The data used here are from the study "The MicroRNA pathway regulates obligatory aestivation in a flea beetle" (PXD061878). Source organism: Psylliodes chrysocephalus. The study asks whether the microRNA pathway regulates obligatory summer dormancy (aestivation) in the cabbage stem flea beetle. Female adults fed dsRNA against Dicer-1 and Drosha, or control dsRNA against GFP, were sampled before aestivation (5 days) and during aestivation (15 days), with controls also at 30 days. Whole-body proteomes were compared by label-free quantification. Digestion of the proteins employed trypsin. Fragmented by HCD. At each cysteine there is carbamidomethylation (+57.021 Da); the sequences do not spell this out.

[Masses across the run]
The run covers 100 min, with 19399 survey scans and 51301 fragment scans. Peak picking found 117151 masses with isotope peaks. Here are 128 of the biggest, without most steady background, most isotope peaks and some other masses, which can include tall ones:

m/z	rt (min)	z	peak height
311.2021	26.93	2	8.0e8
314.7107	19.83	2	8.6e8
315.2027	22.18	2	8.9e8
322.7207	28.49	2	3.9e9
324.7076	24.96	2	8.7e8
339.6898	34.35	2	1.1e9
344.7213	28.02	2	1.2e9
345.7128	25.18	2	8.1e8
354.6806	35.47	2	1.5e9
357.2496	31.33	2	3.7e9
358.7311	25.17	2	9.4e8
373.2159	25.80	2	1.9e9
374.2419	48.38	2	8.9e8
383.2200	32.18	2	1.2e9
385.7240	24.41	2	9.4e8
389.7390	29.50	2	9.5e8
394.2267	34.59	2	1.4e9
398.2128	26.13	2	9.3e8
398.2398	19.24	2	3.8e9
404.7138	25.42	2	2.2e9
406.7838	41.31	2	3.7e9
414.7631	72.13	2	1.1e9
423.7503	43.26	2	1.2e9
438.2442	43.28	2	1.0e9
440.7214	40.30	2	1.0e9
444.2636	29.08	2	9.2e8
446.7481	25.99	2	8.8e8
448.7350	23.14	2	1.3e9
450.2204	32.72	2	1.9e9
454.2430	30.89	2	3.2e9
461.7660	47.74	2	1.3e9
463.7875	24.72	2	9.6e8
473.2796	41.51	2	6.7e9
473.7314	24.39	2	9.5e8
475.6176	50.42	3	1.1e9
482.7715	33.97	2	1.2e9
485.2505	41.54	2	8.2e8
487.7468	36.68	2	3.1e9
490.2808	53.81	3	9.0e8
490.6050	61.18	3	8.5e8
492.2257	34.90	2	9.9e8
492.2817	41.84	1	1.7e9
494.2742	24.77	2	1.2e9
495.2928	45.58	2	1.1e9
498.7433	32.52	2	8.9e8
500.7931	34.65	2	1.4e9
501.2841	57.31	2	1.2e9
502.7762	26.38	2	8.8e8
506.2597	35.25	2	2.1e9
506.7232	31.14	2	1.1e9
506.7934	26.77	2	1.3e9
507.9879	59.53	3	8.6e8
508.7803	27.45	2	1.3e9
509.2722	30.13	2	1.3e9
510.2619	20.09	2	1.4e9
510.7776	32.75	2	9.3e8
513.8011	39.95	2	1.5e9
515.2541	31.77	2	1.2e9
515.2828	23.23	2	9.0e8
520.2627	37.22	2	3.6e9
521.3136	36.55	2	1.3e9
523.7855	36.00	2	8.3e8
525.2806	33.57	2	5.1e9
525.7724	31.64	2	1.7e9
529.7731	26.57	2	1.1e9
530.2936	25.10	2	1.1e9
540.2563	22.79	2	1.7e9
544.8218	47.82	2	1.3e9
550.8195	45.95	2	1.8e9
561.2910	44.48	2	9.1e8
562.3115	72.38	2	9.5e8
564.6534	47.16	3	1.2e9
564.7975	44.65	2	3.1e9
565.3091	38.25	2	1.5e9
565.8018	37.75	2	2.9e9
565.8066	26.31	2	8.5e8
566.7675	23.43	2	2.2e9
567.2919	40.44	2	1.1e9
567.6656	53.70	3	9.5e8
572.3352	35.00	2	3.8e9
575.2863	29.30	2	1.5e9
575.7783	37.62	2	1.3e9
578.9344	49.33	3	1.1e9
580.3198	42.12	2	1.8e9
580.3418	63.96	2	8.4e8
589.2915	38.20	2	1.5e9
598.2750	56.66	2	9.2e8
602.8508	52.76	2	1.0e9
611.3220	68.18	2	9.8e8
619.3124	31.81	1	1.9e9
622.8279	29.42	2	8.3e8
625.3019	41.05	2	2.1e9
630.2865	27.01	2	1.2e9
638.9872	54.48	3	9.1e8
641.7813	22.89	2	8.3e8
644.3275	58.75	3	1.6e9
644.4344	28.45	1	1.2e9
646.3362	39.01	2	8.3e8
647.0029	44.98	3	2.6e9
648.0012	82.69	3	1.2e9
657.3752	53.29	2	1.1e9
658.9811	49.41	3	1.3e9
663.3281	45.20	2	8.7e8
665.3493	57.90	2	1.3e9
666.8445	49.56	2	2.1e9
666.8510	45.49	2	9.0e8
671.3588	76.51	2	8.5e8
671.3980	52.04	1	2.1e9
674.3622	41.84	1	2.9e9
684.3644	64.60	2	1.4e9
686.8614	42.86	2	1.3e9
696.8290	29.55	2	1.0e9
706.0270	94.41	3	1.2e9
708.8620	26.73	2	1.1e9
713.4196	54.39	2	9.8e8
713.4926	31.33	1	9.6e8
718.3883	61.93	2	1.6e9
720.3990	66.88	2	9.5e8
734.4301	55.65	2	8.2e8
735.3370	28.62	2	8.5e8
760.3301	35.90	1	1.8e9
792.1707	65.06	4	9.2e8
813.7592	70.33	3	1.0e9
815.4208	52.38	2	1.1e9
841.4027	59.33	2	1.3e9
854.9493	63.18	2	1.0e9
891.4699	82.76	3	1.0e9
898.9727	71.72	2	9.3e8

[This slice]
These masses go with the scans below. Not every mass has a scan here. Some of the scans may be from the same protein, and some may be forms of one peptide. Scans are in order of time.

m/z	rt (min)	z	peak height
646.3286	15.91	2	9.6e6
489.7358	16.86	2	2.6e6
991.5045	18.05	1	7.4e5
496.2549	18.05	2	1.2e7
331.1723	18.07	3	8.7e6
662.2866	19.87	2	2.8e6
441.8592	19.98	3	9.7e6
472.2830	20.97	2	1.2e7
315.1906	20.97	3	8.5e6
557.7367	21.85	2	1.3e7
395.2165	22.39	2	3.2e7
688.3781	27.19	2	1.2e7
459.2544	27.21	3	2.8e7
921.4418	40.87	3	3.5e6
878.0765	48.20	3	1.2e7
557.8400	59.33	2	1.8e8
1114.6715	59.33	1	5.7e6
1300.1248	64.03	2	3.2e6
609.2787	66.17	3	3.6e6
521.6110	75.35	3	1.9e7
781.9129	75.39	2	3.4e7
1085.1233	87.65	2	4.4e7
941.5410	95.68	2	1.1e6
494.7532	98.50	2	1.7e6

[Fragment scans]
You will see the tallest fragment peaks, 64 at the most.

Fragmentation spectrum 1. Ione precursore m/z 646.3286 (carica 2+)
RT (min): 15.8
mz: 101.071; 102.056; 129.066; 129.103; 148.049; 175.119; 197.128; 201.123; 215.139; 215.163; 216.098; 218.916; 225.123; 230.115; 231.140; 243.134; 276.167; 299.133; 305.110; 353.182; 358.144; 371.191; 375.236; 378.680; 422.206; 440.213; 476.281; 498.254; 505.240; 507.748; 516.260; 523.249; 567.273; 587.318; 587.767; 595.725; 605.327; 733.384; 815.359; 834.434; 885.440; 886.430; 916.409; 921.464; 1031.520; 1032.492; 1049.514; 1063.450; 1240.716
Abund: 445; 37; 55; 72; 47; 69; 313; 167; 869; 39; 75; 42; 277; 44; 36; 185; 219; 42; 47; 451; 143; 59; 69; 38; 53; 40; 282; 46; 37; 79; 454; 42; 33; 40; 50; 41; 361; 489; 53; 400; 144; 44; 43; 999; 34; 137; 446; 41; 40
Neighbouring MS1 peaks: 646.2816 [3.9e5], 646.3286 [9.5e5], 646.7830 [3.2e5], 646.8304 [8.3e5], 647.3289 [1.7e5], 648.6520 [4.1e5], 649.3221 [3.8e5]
Peptide: EIQSTQETVTR
Reliability: 0.99
Protein: Lamin (PSYICH_LOCUS3194, A0A9P0CK42)
Annotated peaks:
| m/z | ion |
|---|---|
| 101.071 | immonium Q |
| 102.056 | a1+ |
| 175.119 | y1+ |
| 201.123 | int TV |
| 215.139 | a2+ |
| 216.098 | int QS |
| 225.123 | b2-H2O+ |
| 230.115 | int TQ |
| 243.134 | b2+ |
| 276.167 | y2+ |
| 353.182 | b3-H2O+ |
| 371.191 | b3+ |
| 375.236 | y3+ |
| 440.213 | b4-H2O+ |
| 476.281 | y4+ |
| 516.260 | y9-H2O++ |
| 587.318 | y5-H2O+ |
| 605.327 | y5+ |
| 733.384 | y6+ |
| 834.434 | y7+ |
| 921.464 | y8+ |
| 1031.520 | y9-H2O+ |
| 1032.492 | y9-NH3+ |
| 1049.514 | y9+ |

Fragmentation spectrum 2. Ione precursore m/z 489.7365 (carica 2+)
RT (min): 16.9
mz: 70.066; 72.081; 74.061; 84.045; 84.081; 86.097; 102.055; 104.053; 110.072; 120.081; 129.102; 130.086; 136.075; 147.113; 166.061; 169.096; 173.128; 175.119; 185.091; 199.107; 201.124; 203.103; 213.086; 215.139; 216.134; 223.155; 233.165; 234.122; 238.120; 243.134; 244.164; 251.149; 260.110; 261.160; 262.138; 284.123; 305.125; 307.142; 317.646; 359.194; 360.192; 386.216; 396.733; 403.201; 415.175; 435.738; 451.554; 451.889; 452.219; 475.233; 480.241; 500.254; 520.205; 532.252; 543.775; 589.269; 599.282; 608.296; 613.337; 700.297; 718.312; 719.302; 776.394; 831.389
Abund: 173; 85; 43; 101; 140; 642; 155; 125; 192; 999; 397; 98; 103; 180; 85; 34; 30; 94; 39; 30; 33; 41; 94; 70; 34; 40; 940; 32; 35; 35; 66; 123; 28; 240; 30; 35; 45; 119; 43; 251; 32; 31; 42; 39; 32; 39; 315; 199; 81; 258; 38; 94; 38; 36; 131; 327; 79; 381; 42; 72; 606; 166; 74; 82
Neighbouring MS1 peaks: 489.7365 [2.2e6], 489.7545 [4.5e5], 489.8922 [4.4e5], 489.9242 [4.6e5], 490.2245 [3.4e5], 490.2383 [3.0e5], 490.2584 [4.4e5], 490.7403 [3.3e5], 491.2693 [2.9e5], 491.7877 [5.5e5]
Peptide: FLEGENNR
Reliability: 0.95
Protein: Lamin (PSYICH_LOCUS3194, A0A9P0CK42)
Annotated peaks:
| m/z | ion |
|---|---|
| 84.045 | immonium E-H2O |
| 86.097 | immonium L/I |
| 102.055 | immonium E |
| 120.081 | immonium F |
| 175.119 | y1+ |
| 215.139 | int LE-CO |
| 233.165 | a2+ |
| 243.134 | int LE |
| 261.160 | b2+ |
| 403.201 | y3+ |
| 532.252 | y4+ |
| 589.269 | y5+ |
| 700.297 | y6-H2O+ |
| 718.312 | y6+ |
| 831.389 | y7+ |

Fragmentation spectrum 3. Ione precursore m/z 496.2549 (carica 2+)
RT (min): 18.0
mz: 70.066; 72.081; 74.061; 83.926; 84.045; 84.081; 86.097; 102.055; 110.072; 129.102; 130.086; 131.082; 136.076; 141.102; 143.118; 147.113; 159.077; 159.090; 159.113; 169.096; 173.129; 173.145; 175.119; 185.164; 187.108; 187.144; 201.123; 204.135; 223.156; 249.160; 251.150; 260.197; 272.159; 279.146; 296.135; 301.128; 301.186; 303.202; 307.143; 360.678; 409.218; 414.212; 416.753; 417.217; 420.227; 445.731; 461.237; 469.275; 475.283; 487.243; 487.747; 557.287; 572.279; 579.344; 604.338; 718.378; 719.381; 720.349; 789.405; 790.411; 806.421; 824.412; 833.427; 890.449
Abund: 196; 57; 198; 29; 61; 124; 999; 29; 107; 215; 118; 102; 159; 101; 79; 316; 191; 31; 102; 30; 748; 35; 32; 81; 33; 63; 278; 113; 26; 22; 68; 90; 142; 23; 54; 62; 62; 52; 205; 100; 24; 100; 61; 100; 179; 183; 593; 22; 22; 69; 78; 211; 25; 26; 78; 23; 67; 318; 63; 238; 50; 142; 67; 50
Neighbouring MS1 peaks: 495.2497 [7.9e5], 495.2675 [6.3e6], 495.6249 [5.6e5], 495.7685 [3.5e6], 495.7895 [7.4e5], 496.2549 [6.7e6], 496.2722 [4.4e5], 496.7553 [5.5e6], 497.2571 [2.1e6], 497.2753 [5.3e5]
Peptide: TGIYHLCK
Reliability: 0.99
Protein: Sorbitol dehydrogenase (PSYICH_LOCUS7448, A0A9P0CUC1)
Annotated peaks:
| m/z | ion |
|---|---|
| 74.061 | a1+ |
| 84.081 | immonium K-NH3 |
| 86.097 | immonium L/I |
| 110.072 | immonium H |
| 129.102 | y1-H2O+ |
| 130.086 | y1-NH3+ |
| 131.082 | a2+ |
| 136.076 | immonium Y |
| 147.113 | y1+ |
| 159.077 | b2+ |
| 223.156 | int HL-CO |
| 251.150 | int HL |
| 272.159 | b3+ |
| 279.146 | y4++ |
| 301.128 | int YH |
| 307.143 | y2+ |
| 360.678 | y5++ |
| 414.212 | int IYH |
| 417.217 | y6++ |
| 420.227 | y3+ |
| 445.731 | y7++ |
| 487.243 | precursor-H2O++ |
| 487.747 | precursor-NH3++ |
| 557.287 | y4+ |
| 572.279 | b5+ |
| 720.349 | y5+ |
| 833.427 | y6+ |
| 890.449 | y7+ |

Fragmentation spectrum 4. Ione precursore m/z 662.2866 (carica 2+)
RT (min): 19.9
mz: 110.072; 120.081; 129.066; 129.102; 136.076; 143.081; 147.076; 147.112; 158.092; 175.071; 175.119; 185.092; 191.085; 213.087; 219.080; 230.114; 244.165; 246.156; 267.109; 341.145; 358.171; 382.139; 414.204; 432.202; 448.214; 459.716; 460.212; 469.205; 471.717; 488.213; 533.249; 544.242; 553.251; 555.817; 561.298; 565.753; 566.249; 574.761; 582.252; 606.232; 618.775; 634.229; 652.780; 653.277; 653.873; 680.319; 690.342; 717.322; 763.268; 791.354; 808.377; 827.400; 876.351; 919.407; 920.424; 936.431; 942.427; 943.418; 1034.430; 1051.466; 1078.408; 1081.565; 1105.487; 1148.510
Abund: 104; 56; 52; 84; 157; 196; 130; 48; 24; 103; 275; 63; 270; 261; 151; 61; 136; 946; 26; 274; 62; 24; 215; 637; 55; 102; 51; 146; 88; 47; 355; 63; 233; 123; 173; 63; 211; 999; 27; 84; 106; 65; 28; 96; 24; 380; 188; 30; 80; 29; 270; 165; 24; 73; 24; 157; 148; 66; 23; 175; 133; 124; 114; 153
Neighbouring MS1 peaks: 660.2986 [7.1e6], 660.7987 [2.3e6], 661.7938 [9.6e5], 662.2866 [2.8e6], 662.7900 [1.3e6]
Peptide: SMYDHELSDAR
Reliability: 0.99
Protein: Lamin (PSYICH_LOCUS3194, A0A9P0CK42)
Annotated peaks:
| m/z | ion |
|---|---|
| 110.072 | immonium H |
| 136.076 | immonium Y |
| 158.092 | y1-NH3+ |
| 175.119 | y1+ |
| 191.085 | a2+ |
| 219.080 | b2+ |
| 246.156 | y2+ |
| 382.139 | b3+ |
| 414.204 | y7++ |
| 448.214 | y4+ |
| 471.717 | y8++ |
| 544.242 | y9-H2O++ |
| 553.251 | y9++ |
| 561.298 | y5+ |
| 606.232 | a5+ |
| 618.775 | y10++ |
| 634.229 | b5+ |
| 653.277 | precursor-H2O++ |
| 690.342 | y6+ |
| 763.268 | b6+ |
| 827.400 | y7+ |
| 876.351 | b7+ |
| 942.427 | y8+ |
| 1078.408 | b9+ |
| 1105.487 | y9+ |

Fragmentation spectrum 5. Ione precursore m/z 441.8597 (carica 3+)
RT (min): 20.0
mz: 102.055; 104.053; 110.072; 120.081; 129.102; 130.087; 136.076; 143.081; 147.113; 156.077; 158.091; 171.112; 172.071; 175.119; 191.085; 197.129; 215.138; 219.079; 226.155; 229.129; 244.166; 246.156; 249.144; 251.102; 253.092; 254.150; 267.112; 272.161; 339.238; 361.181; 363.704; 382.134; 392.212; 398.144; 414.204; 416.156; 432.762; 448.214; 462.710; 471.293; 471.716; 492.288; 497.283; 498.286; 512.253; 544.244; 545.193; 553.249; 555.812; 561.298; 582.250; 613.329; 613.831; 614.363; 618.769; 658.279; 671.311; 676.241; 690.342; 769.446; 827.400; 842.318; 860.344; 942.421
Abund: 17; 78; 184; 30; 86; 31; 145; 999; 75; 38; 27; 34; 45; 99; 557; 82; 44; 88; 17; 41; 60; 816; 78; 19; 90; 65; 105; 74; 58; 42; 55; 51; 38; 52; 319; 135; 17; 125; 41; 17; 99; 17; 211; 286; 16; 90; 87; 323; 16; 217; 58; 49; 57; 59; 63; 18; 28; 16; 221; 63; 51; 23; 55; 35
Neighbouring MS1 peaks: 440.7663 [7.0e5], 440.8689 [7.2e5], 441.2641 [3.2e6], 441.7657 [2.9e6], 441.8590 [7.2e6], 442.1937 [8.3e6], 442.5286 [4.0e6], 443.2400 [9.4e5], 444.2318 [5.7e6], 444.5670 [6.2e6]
The same neutral mass as scan 4, at another charge and at about the same time. Recurring here: that scan's y5+, y6+, y7+, y7++, y8+, y8++, y9++ and y10++.
Peptide: SMYDHELSDAR
Reliability: 0.99
Protein: Lamin (PSYICH_LOCUS3194, A0A9P0CK42)
Annotated peaks:
| m/z | ion |
|---|---|
| 102.055 | immonium E |
| 104.053 | immonium M |
| 110.072 | immonium H |
| 136.076 | immonium Y |
| 158.091 | y1-NH3+ |
| 175.119 | y1+ |
| 191.085 | a2+ |
| 219.079 | b2+ |
| 229.129 | y2-NH3+ |
| 246.156 | y2+ |
| 253.092 | int DH |
| 361.181 | y3+ |
| 382.134 | int DHE |
| 414.204 | y7++ |
| 416.156 | int YDH |
| 448.214 | y4+ |
| 462.710 | y8-H2O++ |
| 471.716 | y8++ |
| 544.244 | y9-H2O++ |
| 553.249 | y9++ |
| 561.298 | y5+ |
| 618.769 | y10++ |
| 690.342 | y6+ |
| 827.400 | y7+ |
| 942.421 | y8+ |

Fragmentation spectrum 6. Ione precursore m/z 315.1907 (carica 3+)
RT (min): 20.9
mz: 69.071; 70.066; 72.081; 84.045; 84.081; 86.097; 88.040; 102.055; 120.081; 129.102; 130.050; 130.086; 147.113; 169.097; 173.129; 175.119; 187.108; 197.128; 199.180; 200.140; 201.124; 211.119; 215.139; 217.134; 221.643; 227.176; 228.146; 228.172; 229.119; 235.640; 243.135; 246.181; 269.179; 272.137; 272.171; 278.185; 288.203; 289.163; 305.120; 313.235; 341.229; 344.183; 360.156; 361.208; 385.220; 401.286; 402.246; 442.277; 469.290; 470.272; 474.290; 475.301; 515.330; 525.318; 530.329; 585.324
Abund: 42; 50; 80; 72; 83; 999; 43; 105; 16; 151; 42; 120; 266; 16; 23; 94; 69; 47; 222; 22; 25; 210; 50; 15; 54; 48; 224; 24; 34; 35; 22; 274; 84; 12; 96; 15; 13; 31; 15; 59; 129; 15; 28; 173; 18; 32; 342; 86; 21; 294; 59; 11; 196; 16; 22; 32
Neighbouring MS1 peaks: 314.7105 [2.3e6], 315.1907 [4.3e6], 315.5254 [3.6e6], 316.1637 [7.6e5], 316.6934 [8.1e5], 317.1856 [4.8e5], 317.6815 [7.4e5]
Peptide: ARLEIDVK
Reliability: 0.99
Protein: Lamin (PSYICH_LOCUS3194, A0A9P0CK42)
Annotated peaks:
| m/z | ion |
|---|---|
| 72.081 | immonium V |
| 84.045 | immonium E-H2O |
| 84.081 | immonium K-NH3 |
| 86.097 | immonium L/I |
| 88.040 | immonium D |
| 102.055 | immonium E |
| 129.102 | y1-H2O+ |
| 130.086 | y1-NH3+ |
| 147.113 | y1+ |
| 201.124 | int ID-CO |
| 211.119 | b2-NH3+ |
| 215.139 | int LE-CO |
| 228.146 | b2+ |
| 228.172 | y2-H2O+ |
| 229.119 | int ID |
| 235.640 | b4++ |
| 243.135 | int LE |
| 246.181 | y2+ |
| 313.235 | a3+ |
| 341.229 | b3+ |
| 344.183 | y3-NH3+ |
| 361.208 | y3+ |
| 442.277 | a4+ |
| 470.272 | b4+ |
| 474.290 | y4+ |
| 585.324 | y5-H2O+ |

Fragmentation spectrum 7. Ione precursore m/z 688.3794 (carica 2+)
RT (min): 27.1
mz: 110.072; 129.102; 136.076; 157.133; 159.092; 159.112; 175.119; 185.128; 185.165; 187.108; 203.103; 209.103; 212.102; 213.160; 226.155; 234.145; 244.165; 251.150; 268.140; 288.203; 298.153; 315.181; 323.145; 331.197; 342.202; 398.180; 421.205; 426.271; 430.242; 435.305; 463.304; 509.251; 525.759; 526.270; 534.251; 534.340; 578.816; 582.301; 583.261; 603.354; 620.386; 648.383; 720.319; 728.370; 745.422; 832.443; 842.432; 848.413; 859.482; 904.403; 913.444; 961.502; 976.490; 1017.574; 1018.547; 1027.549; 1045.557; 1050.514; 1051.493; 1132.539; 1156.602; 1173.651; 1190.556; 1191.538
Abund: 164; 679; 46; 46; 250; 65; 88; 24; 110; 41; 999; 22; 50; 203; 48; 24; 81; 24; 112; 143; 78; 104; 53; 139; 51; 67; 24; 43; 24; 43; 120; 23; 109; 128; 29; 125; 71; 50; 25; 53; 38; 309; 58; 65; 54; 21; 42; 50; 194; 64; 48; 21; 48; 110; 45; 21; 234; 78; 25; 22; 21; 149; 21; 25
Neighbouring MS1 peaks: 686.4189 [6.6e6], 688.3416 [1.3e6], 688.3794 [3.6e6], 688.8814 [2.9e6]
Peptide: VLIHANPNWKPS
Reliability: 0.99
Protein: Sorbitol dehydrogenase (PSYICH_LOCUS7448, A0A9P0CUC1)
Annotated peaks:
| m/z | ion |
|---|---|
| 110.072 | immonium H |
| 159.092 | immonium W |
| 185.165 | a2+ |
| 203.103 | y2+ |
| 209.103 | int HA |
| 212.102 | int NP |
| 213.160 | b2+ |
| 226.155 | int KP |
| 251.150 | int IH |
| 315.181 | int WK |
| 323.145 | int HAN |
| 331.197 | y3+ |
| 398.180 | int PNW |
| 430.242 | b8++ |
| 435.305 | a4+ |
| 463.304 | b4+ |
| 525.759 | y9++ |
| 534.340 | b5+ |
| 578.816 | b10-NH3++ |
| 582.301 | y10++ |
| 620.386 | a6+ |
| 648.383 | b6+ |
| 728.370 | y6+ |
| 859.482 | b8+ |
| 913.444 | y8+ |
| 1027.549 | b9-H2O+ |
| 1045.557 | b9+ |
| 1050.514 | y9+ |
| 1173.651 | b10+ |

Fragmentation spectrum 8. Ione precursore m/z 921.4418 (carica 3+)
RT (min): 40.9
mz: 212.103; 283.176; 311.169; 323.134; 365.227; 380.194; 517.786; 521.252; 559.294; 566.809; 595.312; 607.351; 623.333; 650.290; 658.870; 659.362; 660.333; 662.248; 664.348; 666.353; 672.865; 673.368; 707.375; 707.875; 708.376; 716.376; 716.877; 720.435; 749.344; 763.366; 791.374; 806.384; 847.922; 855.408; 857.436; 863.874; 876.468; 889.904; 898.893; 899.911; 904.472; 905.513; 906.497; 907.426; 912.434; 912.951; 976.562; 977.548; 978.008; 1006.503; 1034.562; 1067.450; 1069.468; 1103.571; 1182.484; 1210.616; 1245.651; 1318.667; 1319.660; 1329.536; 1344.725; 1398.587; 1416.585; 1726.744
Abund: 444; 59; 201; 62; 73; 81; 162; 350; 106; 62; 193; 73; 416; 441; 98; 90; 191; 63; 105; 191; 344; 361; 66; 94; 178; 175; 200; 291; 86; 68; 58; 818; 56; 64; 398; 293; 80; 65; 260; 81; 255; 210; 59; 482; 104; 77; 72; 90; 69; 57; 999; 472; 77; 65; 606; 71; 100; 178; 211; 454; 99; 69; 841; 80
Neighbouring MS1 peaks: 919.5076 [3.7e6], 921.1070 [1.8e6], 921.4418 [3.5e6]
Peptide: KVHELLGQEPNVSFDCTGVESCVR picked at isotope +2
Reliability: 0.99
Protein: Sorbitol dehydrogenase (PSYICH_LOCUS7448, A0A9P0CUC1)
Annotated peaks:
| m/z | ion |
|---|---|
| 212.103 | int PN |
| 311.169 | int PNV |
| 365.227 | b3+ |
| 380.194 | int HEL |
| 517.786 | b9++ |
| 521.252 | y4+ |
| 607.351 | b5+ |
| 623.333 | b11++ |
| 650.290 | y5+ |
| 664.348 | b12-NH3++ |
| 672.865 | b12++ |
| 673.368 | b12++ isotope |
| 707.375 | b13-H2O++ |
| 707.875 | b13-NH3++ |
| 708.376 | b13-NH3++ isotope |
| 716.376 | b13++ |
| 716.877 | b13++ isotope |
| 720.435 | b6+ |
| 806.384 | y7+ |
| 863.874 | y15++ |
| 905.513 | b8+ |
| 907.426 | y8+ |
| 1034.562 | b9+ |
| 1067.450 | y9+ |
| 1182.484 | y10+ |
| 1245.651 | b11+ |
| 1329.536 | y11+ |
| 1344.725 | b12+ |
| 1398.587 | y12-H2O+ |
| 1416.585 | y12+ |
| 1726.744 | y15+ |

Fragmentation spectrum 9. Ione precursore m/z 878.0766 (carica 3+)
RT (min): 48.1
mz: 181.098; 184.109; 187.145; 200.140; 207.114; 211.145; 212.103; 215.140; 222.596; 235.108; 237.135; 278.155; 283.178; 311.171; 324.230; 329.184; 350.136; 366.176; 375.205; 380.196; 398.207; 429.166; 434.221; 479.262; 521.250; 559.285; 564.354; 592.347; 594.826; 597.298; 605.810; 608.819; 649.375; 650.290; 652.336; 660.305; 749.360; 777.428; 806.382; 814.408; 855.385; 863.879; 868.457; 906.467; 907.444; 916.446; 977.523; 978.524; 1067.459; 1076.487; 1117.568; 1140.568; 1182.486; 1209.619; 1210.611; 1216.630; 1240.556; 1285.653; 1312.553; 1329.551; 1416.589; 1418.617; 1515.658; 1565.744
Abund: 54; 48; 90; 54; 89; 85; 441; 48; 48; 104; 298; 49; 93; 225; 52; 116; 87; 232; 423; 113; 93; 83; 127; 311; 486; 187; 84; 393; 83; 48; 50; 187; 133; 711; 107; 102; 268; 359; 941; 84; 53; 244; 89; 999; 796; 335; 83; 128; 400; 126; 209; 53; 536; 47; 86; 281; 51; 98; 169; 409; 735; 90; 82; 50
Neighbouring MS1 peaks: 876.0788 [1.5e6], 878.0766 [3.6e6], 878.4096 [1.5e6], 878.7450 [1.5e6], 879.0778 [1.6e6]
Peptide: VHELLGQEPNVSFDCTGVESCVR
Reliability: 0.99
Protein: Sorbitol dehydrogenase (PSYICH_LOCUS7448, A0A9P0CUC1)
Annotated peaks:
| m/z | ion |
|---|---|
| 184.109 | int PN-CO |
| 207.114 | int SF-CO |
| 212.103 | int PN |
| 235.108 | int SF |
| 237.135 | b2+ |
| 311.171 | int PNV |
| 350.136 | int SFD |
| 366.176 | b3+ |
| 380.196 | int HEL |
| 434.221 | y3+ |
| 479.262 | b4+ |
| 521.250 | y4+ |
| 559.285 | b10++ |
| 564.354 | a5+ |
| 592.347 | b5+ |
| 608.819 | b11++ |
| 650.290 | y5+ |
| 652.336 | b12++ |
| 749.360 | y6+ |
| 777.428 | b7+ |
| 806.382 | y7+ |
| 863.879 | y15++ |
| 906.467 | b8+ |
| 1067.459 | y9+ |
| 1117.568 | b10+ |
| 1182.486 | y10+ |
| 1216.630 | b11+ |
| 1285.653 | b12-H2O+ |
| 1329.551 | y11+ |
| 1416.589 | y12+ |
| 1515.658 | y13+ |
| 1565.744 | b14+ |

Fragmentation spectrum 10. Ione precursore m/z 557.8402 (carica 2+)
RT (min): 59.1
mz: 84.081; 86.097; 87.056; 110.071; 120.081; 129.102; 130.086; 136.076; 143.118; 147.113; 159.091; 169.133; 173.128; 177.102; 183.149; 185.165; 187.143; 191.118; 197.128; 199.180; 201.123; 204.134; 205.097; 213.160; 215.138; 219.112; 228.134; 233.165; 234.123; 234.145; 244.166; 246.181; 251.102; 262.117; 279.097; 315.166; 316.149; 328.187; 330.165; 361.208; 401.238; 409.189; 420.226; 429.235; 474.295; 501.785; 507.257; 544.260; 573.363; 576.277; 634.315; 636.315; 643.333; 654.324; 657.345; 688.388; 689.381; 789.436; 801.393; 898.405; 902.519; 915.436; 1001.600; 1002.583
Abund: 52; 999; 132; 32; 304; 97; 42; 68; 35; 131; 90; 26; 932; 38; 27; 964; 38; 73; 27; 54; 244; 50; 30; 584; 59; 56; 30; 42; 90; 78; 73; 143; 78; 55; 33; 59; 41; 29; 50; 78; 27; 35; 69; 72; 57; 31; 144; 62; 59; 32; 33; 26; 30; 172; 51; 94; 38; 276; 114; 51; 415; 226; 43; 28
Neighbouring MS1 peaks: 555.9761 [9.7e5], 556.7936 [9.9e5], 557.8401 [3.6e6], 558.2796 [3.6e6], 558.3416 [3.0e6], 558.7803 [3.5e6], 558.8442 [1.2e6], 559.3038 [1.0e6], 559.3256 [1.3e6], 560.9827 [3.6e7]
Peptide: IVITDVLDVK
Reliability: 0.99
Protein: Sorbitol dehydrogenase (PSYICH_LOCUS7448, A0A9P0CUC1)
Annotated peaks:
| m/z | ion |
|---|---|
| 84.081 | immonium K-NH3 |
| 86.097 | immonium L/I |
| 129.102 | y1-H2O+ |
| 130.086 | y1-NH3+ |
| 147.113 | y1+ |
| 185.165 | a2+ |
| 187.143 | int IT-CO |
| 197.128 | int IT-H2O |
| 213.160 | b2+ |
| 215.138 | int IT |
| 246.181 | y2+ |
| 316.149 | int TDV |
| 328.187 | int DVL |
| 330.165 | int ITD |
| 361.208 | y3+ |
| 429.235 | int VITD |
| 474.295 | y4+ |
| 573.363 | y5+ |
| 688.388 | y6+ |
| 789.436 | y7+ |
| 902.519 | y8+ |
Apparently also in the isolation window: SLNFFSWSK/2 at m/z 558.28, with b2+ 201.123, y2+ 234.145, b3+ 315.166, y3+ 420.226, y4+ 507.257, y5+ 654.324, y6+ 801.393, y7+ 915.436

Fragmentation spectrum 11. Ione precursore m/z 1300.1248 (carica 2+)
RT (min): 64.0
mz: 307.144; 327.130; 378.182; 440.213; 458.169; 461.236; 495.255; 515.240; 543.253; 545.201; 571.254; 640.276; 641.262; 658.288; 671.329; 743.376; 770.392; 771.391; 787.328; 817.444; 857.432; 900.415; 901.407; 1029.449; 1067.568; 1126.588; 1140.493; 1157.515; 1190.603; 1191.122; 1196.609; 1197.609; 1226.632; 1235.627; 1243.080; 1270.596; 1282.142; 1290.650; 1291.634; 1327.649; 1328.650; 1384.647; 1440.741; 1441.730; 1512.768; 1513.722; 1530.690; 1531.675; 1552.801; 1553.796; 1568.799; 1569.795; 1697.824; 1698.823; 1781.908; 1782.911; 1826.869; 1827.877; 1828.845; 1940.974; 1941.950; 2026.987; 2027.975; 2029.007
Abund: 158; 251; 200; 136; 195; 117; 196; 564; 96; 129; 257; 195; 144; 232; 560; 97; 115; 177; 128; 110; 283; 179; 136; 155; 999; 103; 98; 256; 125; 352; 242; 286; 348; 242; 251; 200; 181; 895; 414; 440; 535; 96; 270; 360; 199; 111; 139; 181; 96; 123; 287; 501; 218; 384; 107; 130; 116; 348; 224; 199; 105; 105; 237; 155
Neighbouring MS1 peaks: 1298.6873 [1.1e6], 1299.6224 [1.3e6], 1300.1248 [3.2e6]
Peptide: LPDNMSLEEGAIMEPLSVGVHACK picked at isotope +2
Reliability: 0.99
Protein: Sorbitol dehydrogenase (PSYICH_LOCUS7448, A0A9P0CUC1)
Annotated peaks:
| m/z | ion |
|---|---|
| 307.144 | y2+ |
| 327.130 | int PDN |
| 378.182 | y3+ |
| 440.213 | b4+ |
| 458.169 | int PDNM |
| 515.240 | y4+ |
| 545.201 | int PDNMS |
| 571.254 | b5+ |
| 640.276 | b6-H2O+ |
| 641.262 | b6-NH3+ |
| 658.288 | b6+ |
| 671.329 | y6+ |
| 770.392 | y7+ |
| 771.391 | y7+ isotope |
| 857.432 | y8+ |
| 900.415 | b8+ |
| 1029.449 | b9+ |
| 1067.568 | y10+ |
| 1140.493 | b11-NH3+ |
| 1157.515 | b11+ |
| 1196.609 | y11+ |
| 1197.609 | y11+ isotope |
| 1270.596 | b12+ |
| 1327.649 | y12+ |
| 1328.650 | y12+ isotope |
| 1440.741 | y13+ |
| 1530.690 | b14+ |
| 1568.799 | y15+ |
| 1569.795 | y15+ isotope |
| 1697.824 | y16+ |
| 1698.823 | y16+ isotope |
| 1826.869 | y17+ |
| 1827.877 | b17+ |
| 2026.987 | y19+ |
| 2027.975 | y19+ isotope |

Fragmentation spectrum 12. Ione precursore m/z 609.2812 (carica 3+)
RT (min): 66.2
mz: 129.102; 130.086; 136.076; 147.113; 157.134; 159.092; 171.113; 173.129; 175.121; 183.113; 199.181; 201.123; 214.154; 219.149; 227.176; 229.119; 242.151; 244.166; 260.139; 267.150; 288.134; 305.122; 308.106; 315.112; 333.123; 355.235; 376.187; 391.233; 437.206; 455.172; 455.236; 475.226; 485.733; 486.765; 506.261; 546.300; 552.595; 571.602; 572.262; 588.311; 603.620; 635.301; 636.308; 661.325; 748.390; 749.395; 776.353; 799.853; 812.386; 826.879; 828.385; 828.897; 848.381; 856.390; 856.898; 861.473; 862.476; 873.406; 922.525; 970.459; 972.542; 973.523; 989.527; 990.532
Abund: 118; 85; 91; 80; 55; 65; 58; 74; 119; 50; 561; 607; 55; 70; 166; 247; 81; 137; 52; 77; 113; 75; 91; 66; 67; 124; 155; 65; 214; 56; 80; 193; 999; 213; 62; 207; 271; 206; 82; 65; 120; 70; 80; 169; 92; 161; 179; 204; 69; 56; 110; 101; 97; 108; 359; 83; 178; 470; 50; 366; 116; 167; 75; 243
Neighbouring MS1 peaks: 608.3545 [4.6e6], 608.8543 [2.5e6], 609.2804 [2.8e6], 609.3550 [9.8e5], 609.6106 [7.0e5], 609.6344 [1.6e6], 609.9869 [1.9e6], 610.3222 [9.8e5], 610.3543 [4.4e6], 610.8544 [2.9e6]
Peptide: DLFFCATPPDDGNLSR picked at isotope +1
Reliability: 0.99
Protein: Sorbitol dehydrogenase (PSYICH_LOCUS7448, A0A9P0CUC1)
Annotated peaks:
| m/z | ion |
|---|---|
| 175.121 | y1+ |
| 201.123 | a2+ |
| 229.119 | b2+ |
| 315.112 | int CAT-H2O |
| 333.123 | int CAT |
| 376.187 | b3+ |
| 437.206 | y8++ |
| 455.172 | int FFC |
| 485.733 | y9++ |
| 546.300 | y5+ |
| 661.325 | y6+ |
| 776.353 | y7+ |
| 873.406 | y8+ |
| 970.459 | y9+ |

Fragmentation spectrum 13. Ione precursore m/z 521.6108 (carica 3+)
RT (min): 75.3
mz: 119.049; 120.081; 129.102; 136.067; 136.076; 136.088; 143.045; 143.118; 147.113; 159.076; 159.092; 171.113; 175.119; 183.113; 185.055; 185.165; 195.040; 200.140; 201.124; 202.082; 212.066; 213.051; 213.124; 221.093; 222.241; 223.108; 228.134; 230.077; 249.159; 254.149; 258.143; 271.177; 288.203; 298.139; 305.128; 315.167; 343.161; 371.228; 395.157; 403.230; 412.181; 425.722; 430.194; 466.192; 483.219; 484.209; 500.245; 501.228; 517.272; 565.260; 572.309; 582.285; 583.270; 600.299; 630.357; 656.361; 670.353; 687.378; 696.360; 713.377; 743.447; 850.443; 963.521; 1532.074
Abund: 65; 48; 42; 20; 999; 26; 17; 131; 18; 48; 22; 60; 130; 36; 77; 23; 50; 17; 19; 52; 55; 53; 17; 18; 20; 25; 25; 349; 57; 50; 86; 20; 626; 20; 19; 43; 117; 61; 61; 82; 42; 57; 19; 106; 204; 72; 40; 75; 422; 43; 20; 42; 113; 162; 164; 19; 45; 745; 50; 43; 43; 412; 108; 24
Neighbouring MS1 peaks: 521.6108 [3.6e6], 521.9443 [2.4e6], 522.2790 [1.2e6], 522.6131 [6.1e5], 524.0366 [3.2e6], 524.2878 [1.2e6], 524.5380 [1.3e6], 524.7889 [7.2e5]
Peptide: DNLSAVLYGINDLR
Reliability: 0.99
Protein: Sorbitol dehydrogenase (PSYICH_LOCUS7448, A0A9P0CUC1)
Annotated peaks:
| m/z | ion |
|---|---|
| 136.076 | immonium Y |
| 143.118 | int AV-CO |
| 159.076 | int SA |
| 171.113 | int AV |
| 175.119 | y1+ |
| 183.113 | int LS-H2O |
| 200.140 | int NL-CO |
| 201.124 | int LS |
| 202.082 | a2+ |
| 212.066 | b2-H2O+ |
| 213.051 | b2-NH3+ |
| 221.093 | int YG |
| 228.134 | int NL |
| 230.077 | b2+ |
| 258.143 | int SAV |
| 271.177 | y2-NH3+ |
| 288.203 | y2+ |
| 315.167 | a3+ |
| 343.161 | b3+ |
| 371.228 | int LSAV |
| 403.230 | y3+ |
| 412.181 | b4-H2O+ |
| 425.722 | y7++ |
| 430.194 | b4+ |
| 483.219 | b5-H2O+ |
| 484.209 | b5-NH3+ |
| 500.245 | y4-NH3+ |
| 501.228 | b5+ |
| 517.272 | y4+ |
| 582.285 | b6-H2O+ |
| 583.270 | b6-NH3+ |
| 600.299 | b6+ |
| 630.357 | y5+ |
| 670.353 | y6-NH3+ |
| 687.378 | y6+ |
| 696.360 | b7-NH3+ |
| 713.377 | b7+ |
| 850.443 | y7+ |
| 963.521 | y8+ |

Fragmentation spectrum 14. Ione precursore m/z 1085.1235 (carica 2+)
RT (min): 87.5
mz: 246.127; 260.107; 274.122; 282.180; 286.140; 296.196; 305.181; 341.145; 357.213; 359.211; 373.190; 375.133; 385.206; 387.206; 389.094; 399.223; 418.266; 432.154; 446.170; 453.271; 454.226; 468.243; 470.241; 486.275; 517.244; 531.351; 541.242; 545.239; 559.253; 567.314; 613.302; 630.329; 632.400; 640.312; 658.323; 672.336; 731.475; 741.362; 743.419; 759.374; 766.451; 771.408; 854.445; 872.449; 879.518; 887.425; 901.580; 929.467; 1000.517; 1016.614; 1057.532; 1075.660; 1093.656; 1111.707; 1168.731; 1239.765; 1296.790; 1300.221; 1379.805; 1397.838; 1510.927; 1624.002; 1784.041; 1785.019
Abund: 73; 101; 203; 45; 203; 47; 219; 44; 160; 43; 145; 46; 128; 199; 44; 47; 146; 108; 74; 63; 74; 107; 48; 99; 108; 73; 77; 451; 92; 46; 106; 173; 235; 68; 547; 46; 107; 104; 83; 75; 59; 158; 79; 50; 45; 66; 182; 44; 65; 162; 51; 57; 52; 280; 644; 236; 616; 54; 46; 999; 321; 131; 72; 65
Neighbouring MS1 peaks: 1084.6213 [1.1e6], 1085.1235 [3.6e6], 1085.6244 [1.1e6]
Peptide: IGDVCLITGAGPIGLVTLLSAK picked at isotope +1
Reliability: 0.99
Protein: Sorbitol dehydrogenase (PSYICH_LOCUS7448, A0A9P0CUC1)
Annotated peaks:
| m/z | ion |
|---|---|
| 246.127 | int CL-CO |
| 260.107 | int VC |
| 274.122 | int CL |
| 286.140 | b3+ |
| 305.181 | y3+ |
| 357.213 | a4+ |
| 373.190 | int VCL |
| 375.133 | int DVC |
| 385.206 | b4+ |
| 387.206 | int CLI |
| 418.266 | y4+ |
| 432.154 | int GDVC |
| 486.275 | int VCLI |
| 517.244 | a5+ |
| 531.351 | y5+ |
| 545.239 | b5+ |
| 630.329 | a6+ |
| 632.400 | y6+ |
| 640.312 | b6-H2O+ |
| 658.323 | b6+ |
| 731.475 | y7+ |
| 771.408 | b7+ |
| 854.445 | b8-H2O+ |
| 872.449 | b8+ |
| 901.580 | y9+ |
| 929.467 | b9+ |
| 1000.517 | b10+ |
| 1057.532 | b11+ |
| 1111.707 | y11+ |
| 1168.731 | y12+ |
| 1239.765 | y13+ |
| 1296.790 | y14+ |
| 1397.838 | y15+ |
| 1510.927 | y16+ |
| 1624.002 | y17+ |
| 1784.041 | y18+ |

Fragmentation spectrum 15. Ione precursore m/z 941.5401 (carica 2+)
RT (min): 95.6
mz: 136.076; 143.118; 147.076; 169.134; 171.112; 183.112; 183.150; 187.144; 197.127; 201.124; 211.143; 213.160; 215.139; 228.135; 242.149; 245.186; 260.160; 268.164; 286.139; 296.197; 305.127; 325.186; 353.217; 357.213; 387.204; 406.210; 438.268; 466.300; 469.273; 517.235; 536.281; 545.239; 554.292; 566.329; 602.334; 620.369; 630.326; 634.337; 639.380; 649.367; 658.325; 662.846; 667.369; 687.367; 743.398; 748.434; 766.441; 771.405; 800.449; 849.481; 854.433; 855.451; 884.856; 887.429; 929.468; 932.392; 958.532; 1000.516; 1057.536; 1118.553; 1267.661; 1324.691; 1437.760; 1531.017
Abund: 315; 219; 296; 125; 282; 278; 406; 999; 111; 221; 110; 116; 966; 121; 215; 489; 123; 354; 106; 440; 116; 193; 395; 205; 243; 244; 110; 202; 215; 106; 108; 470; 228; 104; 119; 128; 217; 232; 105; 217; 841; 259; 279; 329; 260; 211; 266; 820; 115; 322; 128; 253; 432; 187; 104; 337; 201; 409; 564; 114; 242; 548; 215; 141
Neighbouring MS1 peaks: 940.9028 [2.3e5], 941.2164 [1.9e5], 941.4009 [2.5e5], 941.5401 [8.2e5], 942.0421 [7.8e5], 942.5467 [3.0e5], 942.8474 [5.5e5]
Peptide: IGDVCLITGAGPIGLVTLL
Reliability: 0.99
Protein: Sorbitol dehydrogenase (PSYICH_LOCUS7448, A0A9P0CUC1)
Annotated peaks:
| m/z | ion |
|---|---|
| 143.118 | a2+ |
| 171.112 | b2+ |
| 245.186 | y2+ |
| 268.164 | int GPI |
| 286.139 | b3+ |
| 325.186 | int GPIG |
| 387.204 | int CLI |
| 545.239 | b5+ |
| 630.326 | a6+ |
| 658.325 | b6+ |
| 771.405 | b7+ |
| 854.433 | b8-H2O+ |
| 929.468 | b9+ |
| 1000.516 | b10+ |
| 1057.536 | b11+ |
| 1267.661 | b13+ |
| 1324.691 | b14+ |
| 1437.760 | b15+ |

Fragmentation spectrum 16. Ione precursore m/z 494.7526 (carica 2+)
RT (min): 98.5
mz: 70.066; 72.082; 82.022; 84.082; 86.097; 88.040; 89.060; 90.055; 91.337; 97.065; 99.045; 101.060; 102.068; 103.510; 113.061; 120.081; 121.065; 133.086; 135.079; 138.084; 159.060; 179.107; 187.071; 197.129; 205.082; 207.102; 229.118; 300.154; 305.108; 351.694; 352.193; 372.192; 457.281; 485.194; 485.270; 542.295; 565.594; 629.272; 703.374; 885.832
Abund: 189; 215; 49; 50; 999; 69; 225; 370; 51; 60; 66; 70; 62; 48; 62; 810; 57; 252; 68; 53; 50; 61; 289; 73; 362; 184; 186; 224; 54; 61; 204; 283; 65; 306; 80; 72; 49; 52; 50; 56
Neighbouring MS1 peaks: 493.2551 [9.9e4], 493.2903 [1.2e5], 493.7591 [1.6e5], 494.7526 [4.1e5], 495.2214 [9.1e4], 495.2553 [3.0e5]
Peptide: (pyro)-QLFLGEIDA
Reliability: 0.70
Protein: U5 small nuclear ribonucleoprotein 40 kDa protein (PSYICH_LOCUS14642, A0A9P0D804), if the peptide is right
Annotated peaks:
| m/z | ion |
|---|---|
| 86.097 | immonium L/I |
| 88.040 | immonium D |
| 90.055 | y1+ |
| 120.081 | immonium F |
| 187.071 | y2-H2O+ |
| 197.129 | a2+ |
| 205.082 | y2+ |
| 229.118 | int ID |
| 300.154 | y3-H2O+ |
| 372.192 | b3+ |
| 457.281 | a4+ |
| 485.270 | b4+ |
| 542.295 | b5+ |

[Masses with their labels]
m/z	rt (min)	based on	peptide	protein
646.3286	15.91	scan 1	EIQSTQETVTR	Lamin (A0A9P0CK42)
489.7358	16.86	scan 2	FLEGENNR	Lamin (A0A9P0CK42)
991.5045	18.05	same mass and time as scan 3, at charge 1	TGIYHLCK	Sorbitol dehydrogenase (A0A9P0CUC1)
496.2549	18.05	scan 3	TGIYHLCK	Sorbitol dehydrogenase (A0A9P0CUC1)
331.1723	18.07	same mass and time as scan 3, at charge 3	TGIYHLCK	Sorbitol dehydrogenase (A0A9P0CUC1)
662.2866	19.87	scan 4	SMYDHELSDAR	Lamin (A0A9P0CK42)
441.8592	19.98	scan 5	SMYDHELSDAR	Lamin (A0A9P0CK42)
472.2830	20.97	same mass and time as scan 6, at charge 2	ARLEIDVK	Lamin (A0A9P0CK42)
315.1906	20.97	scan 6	ARLEIDVK	Lamin (A0A9P0CK42)
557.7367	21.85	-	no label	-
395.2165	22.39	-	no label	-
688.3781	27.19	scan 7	VLIHANPNWKPS	Sorbitol dehydrogenase (A0A9P0CUC1)
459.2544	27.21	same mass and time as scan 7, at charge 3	VLIHANPNWKPS	Sorbitol dehydrogenase (A0A9P0CUC1)
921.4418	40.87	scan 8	KVHELLGQEPNVSFDCTGVESCVR picked at isotope +2	Sorbitol dehydrogenase (A0A9P0CUC1)
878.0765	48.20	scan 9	VHELLGQEPNVSFDCTGVESCVR	Sorbitol dehydrogenase (A0A9P0CUC1)
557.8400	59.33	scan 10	IVITDVLDVK	Sorbitol dehydrogenase (A0A9P0CUC1)
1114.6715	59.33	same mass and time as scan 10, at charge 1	IVITDVLDVK	Sorbitol dehydrogenase (A0A9P0CUC1)
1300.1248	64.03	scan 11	LPDNMSLEEGAIMEPLSVGVHACK picked at isotope +2	Sorbitol dehydrogenase (A0A9P0CUC1)
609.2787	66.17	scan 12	DLFFCATPPDDGNLSR picked at isotope +1	Sorbitol dehydrogenase (A0A9P0CUC1)
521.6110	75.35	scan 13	DNLSAVLYGINDLR	Sorbitol dehydrogenase (A0A9P0CUC1)
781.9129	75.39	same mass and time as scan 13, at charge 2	DNLSAVLYGINDLR	Sorbitol dehydrogenase (A0A9P0CUC1)
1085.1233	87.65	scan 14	IGDVCLITGAGPIGLVTLLSAK picked at isotope +1	Sorbitol dehydrogenase (A0A9P0CUC1)
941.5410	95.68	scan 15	IGDVCLITGAGPIGLVTLL	Sorbitol dehydrogenase (A0A9P0CUC1)
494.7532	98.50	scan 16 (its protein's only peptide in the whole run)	(pyro)-QLFLGEIDA (uncertain)	U5 small nuclear ribonucleoprotein 40 kDa protein (A0A9P0D804), if the peptide is right (rests on one peptide)

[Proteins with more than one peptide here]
- Scans 1, 2, 4, 5 and 6: 4 peptides of Lamin (PSYICH_LOCUS3194, A0A9P0CK42). These scans cover residues 51-58, 62-72, 79-89 and 100-107 of its 584 residues.
- Scans 3, 7, 8, 9, 10, 11, 12, 13, 14 and 15: 10 peptides of Sorbitol dehydrogenase (PSYICH_LOCUS7448, A0A9P0CUC1). These scans cover residues 6-19, 106-129, 141-164, 170-191, 198-207, 234-257 and 347-358 of its 358 residues.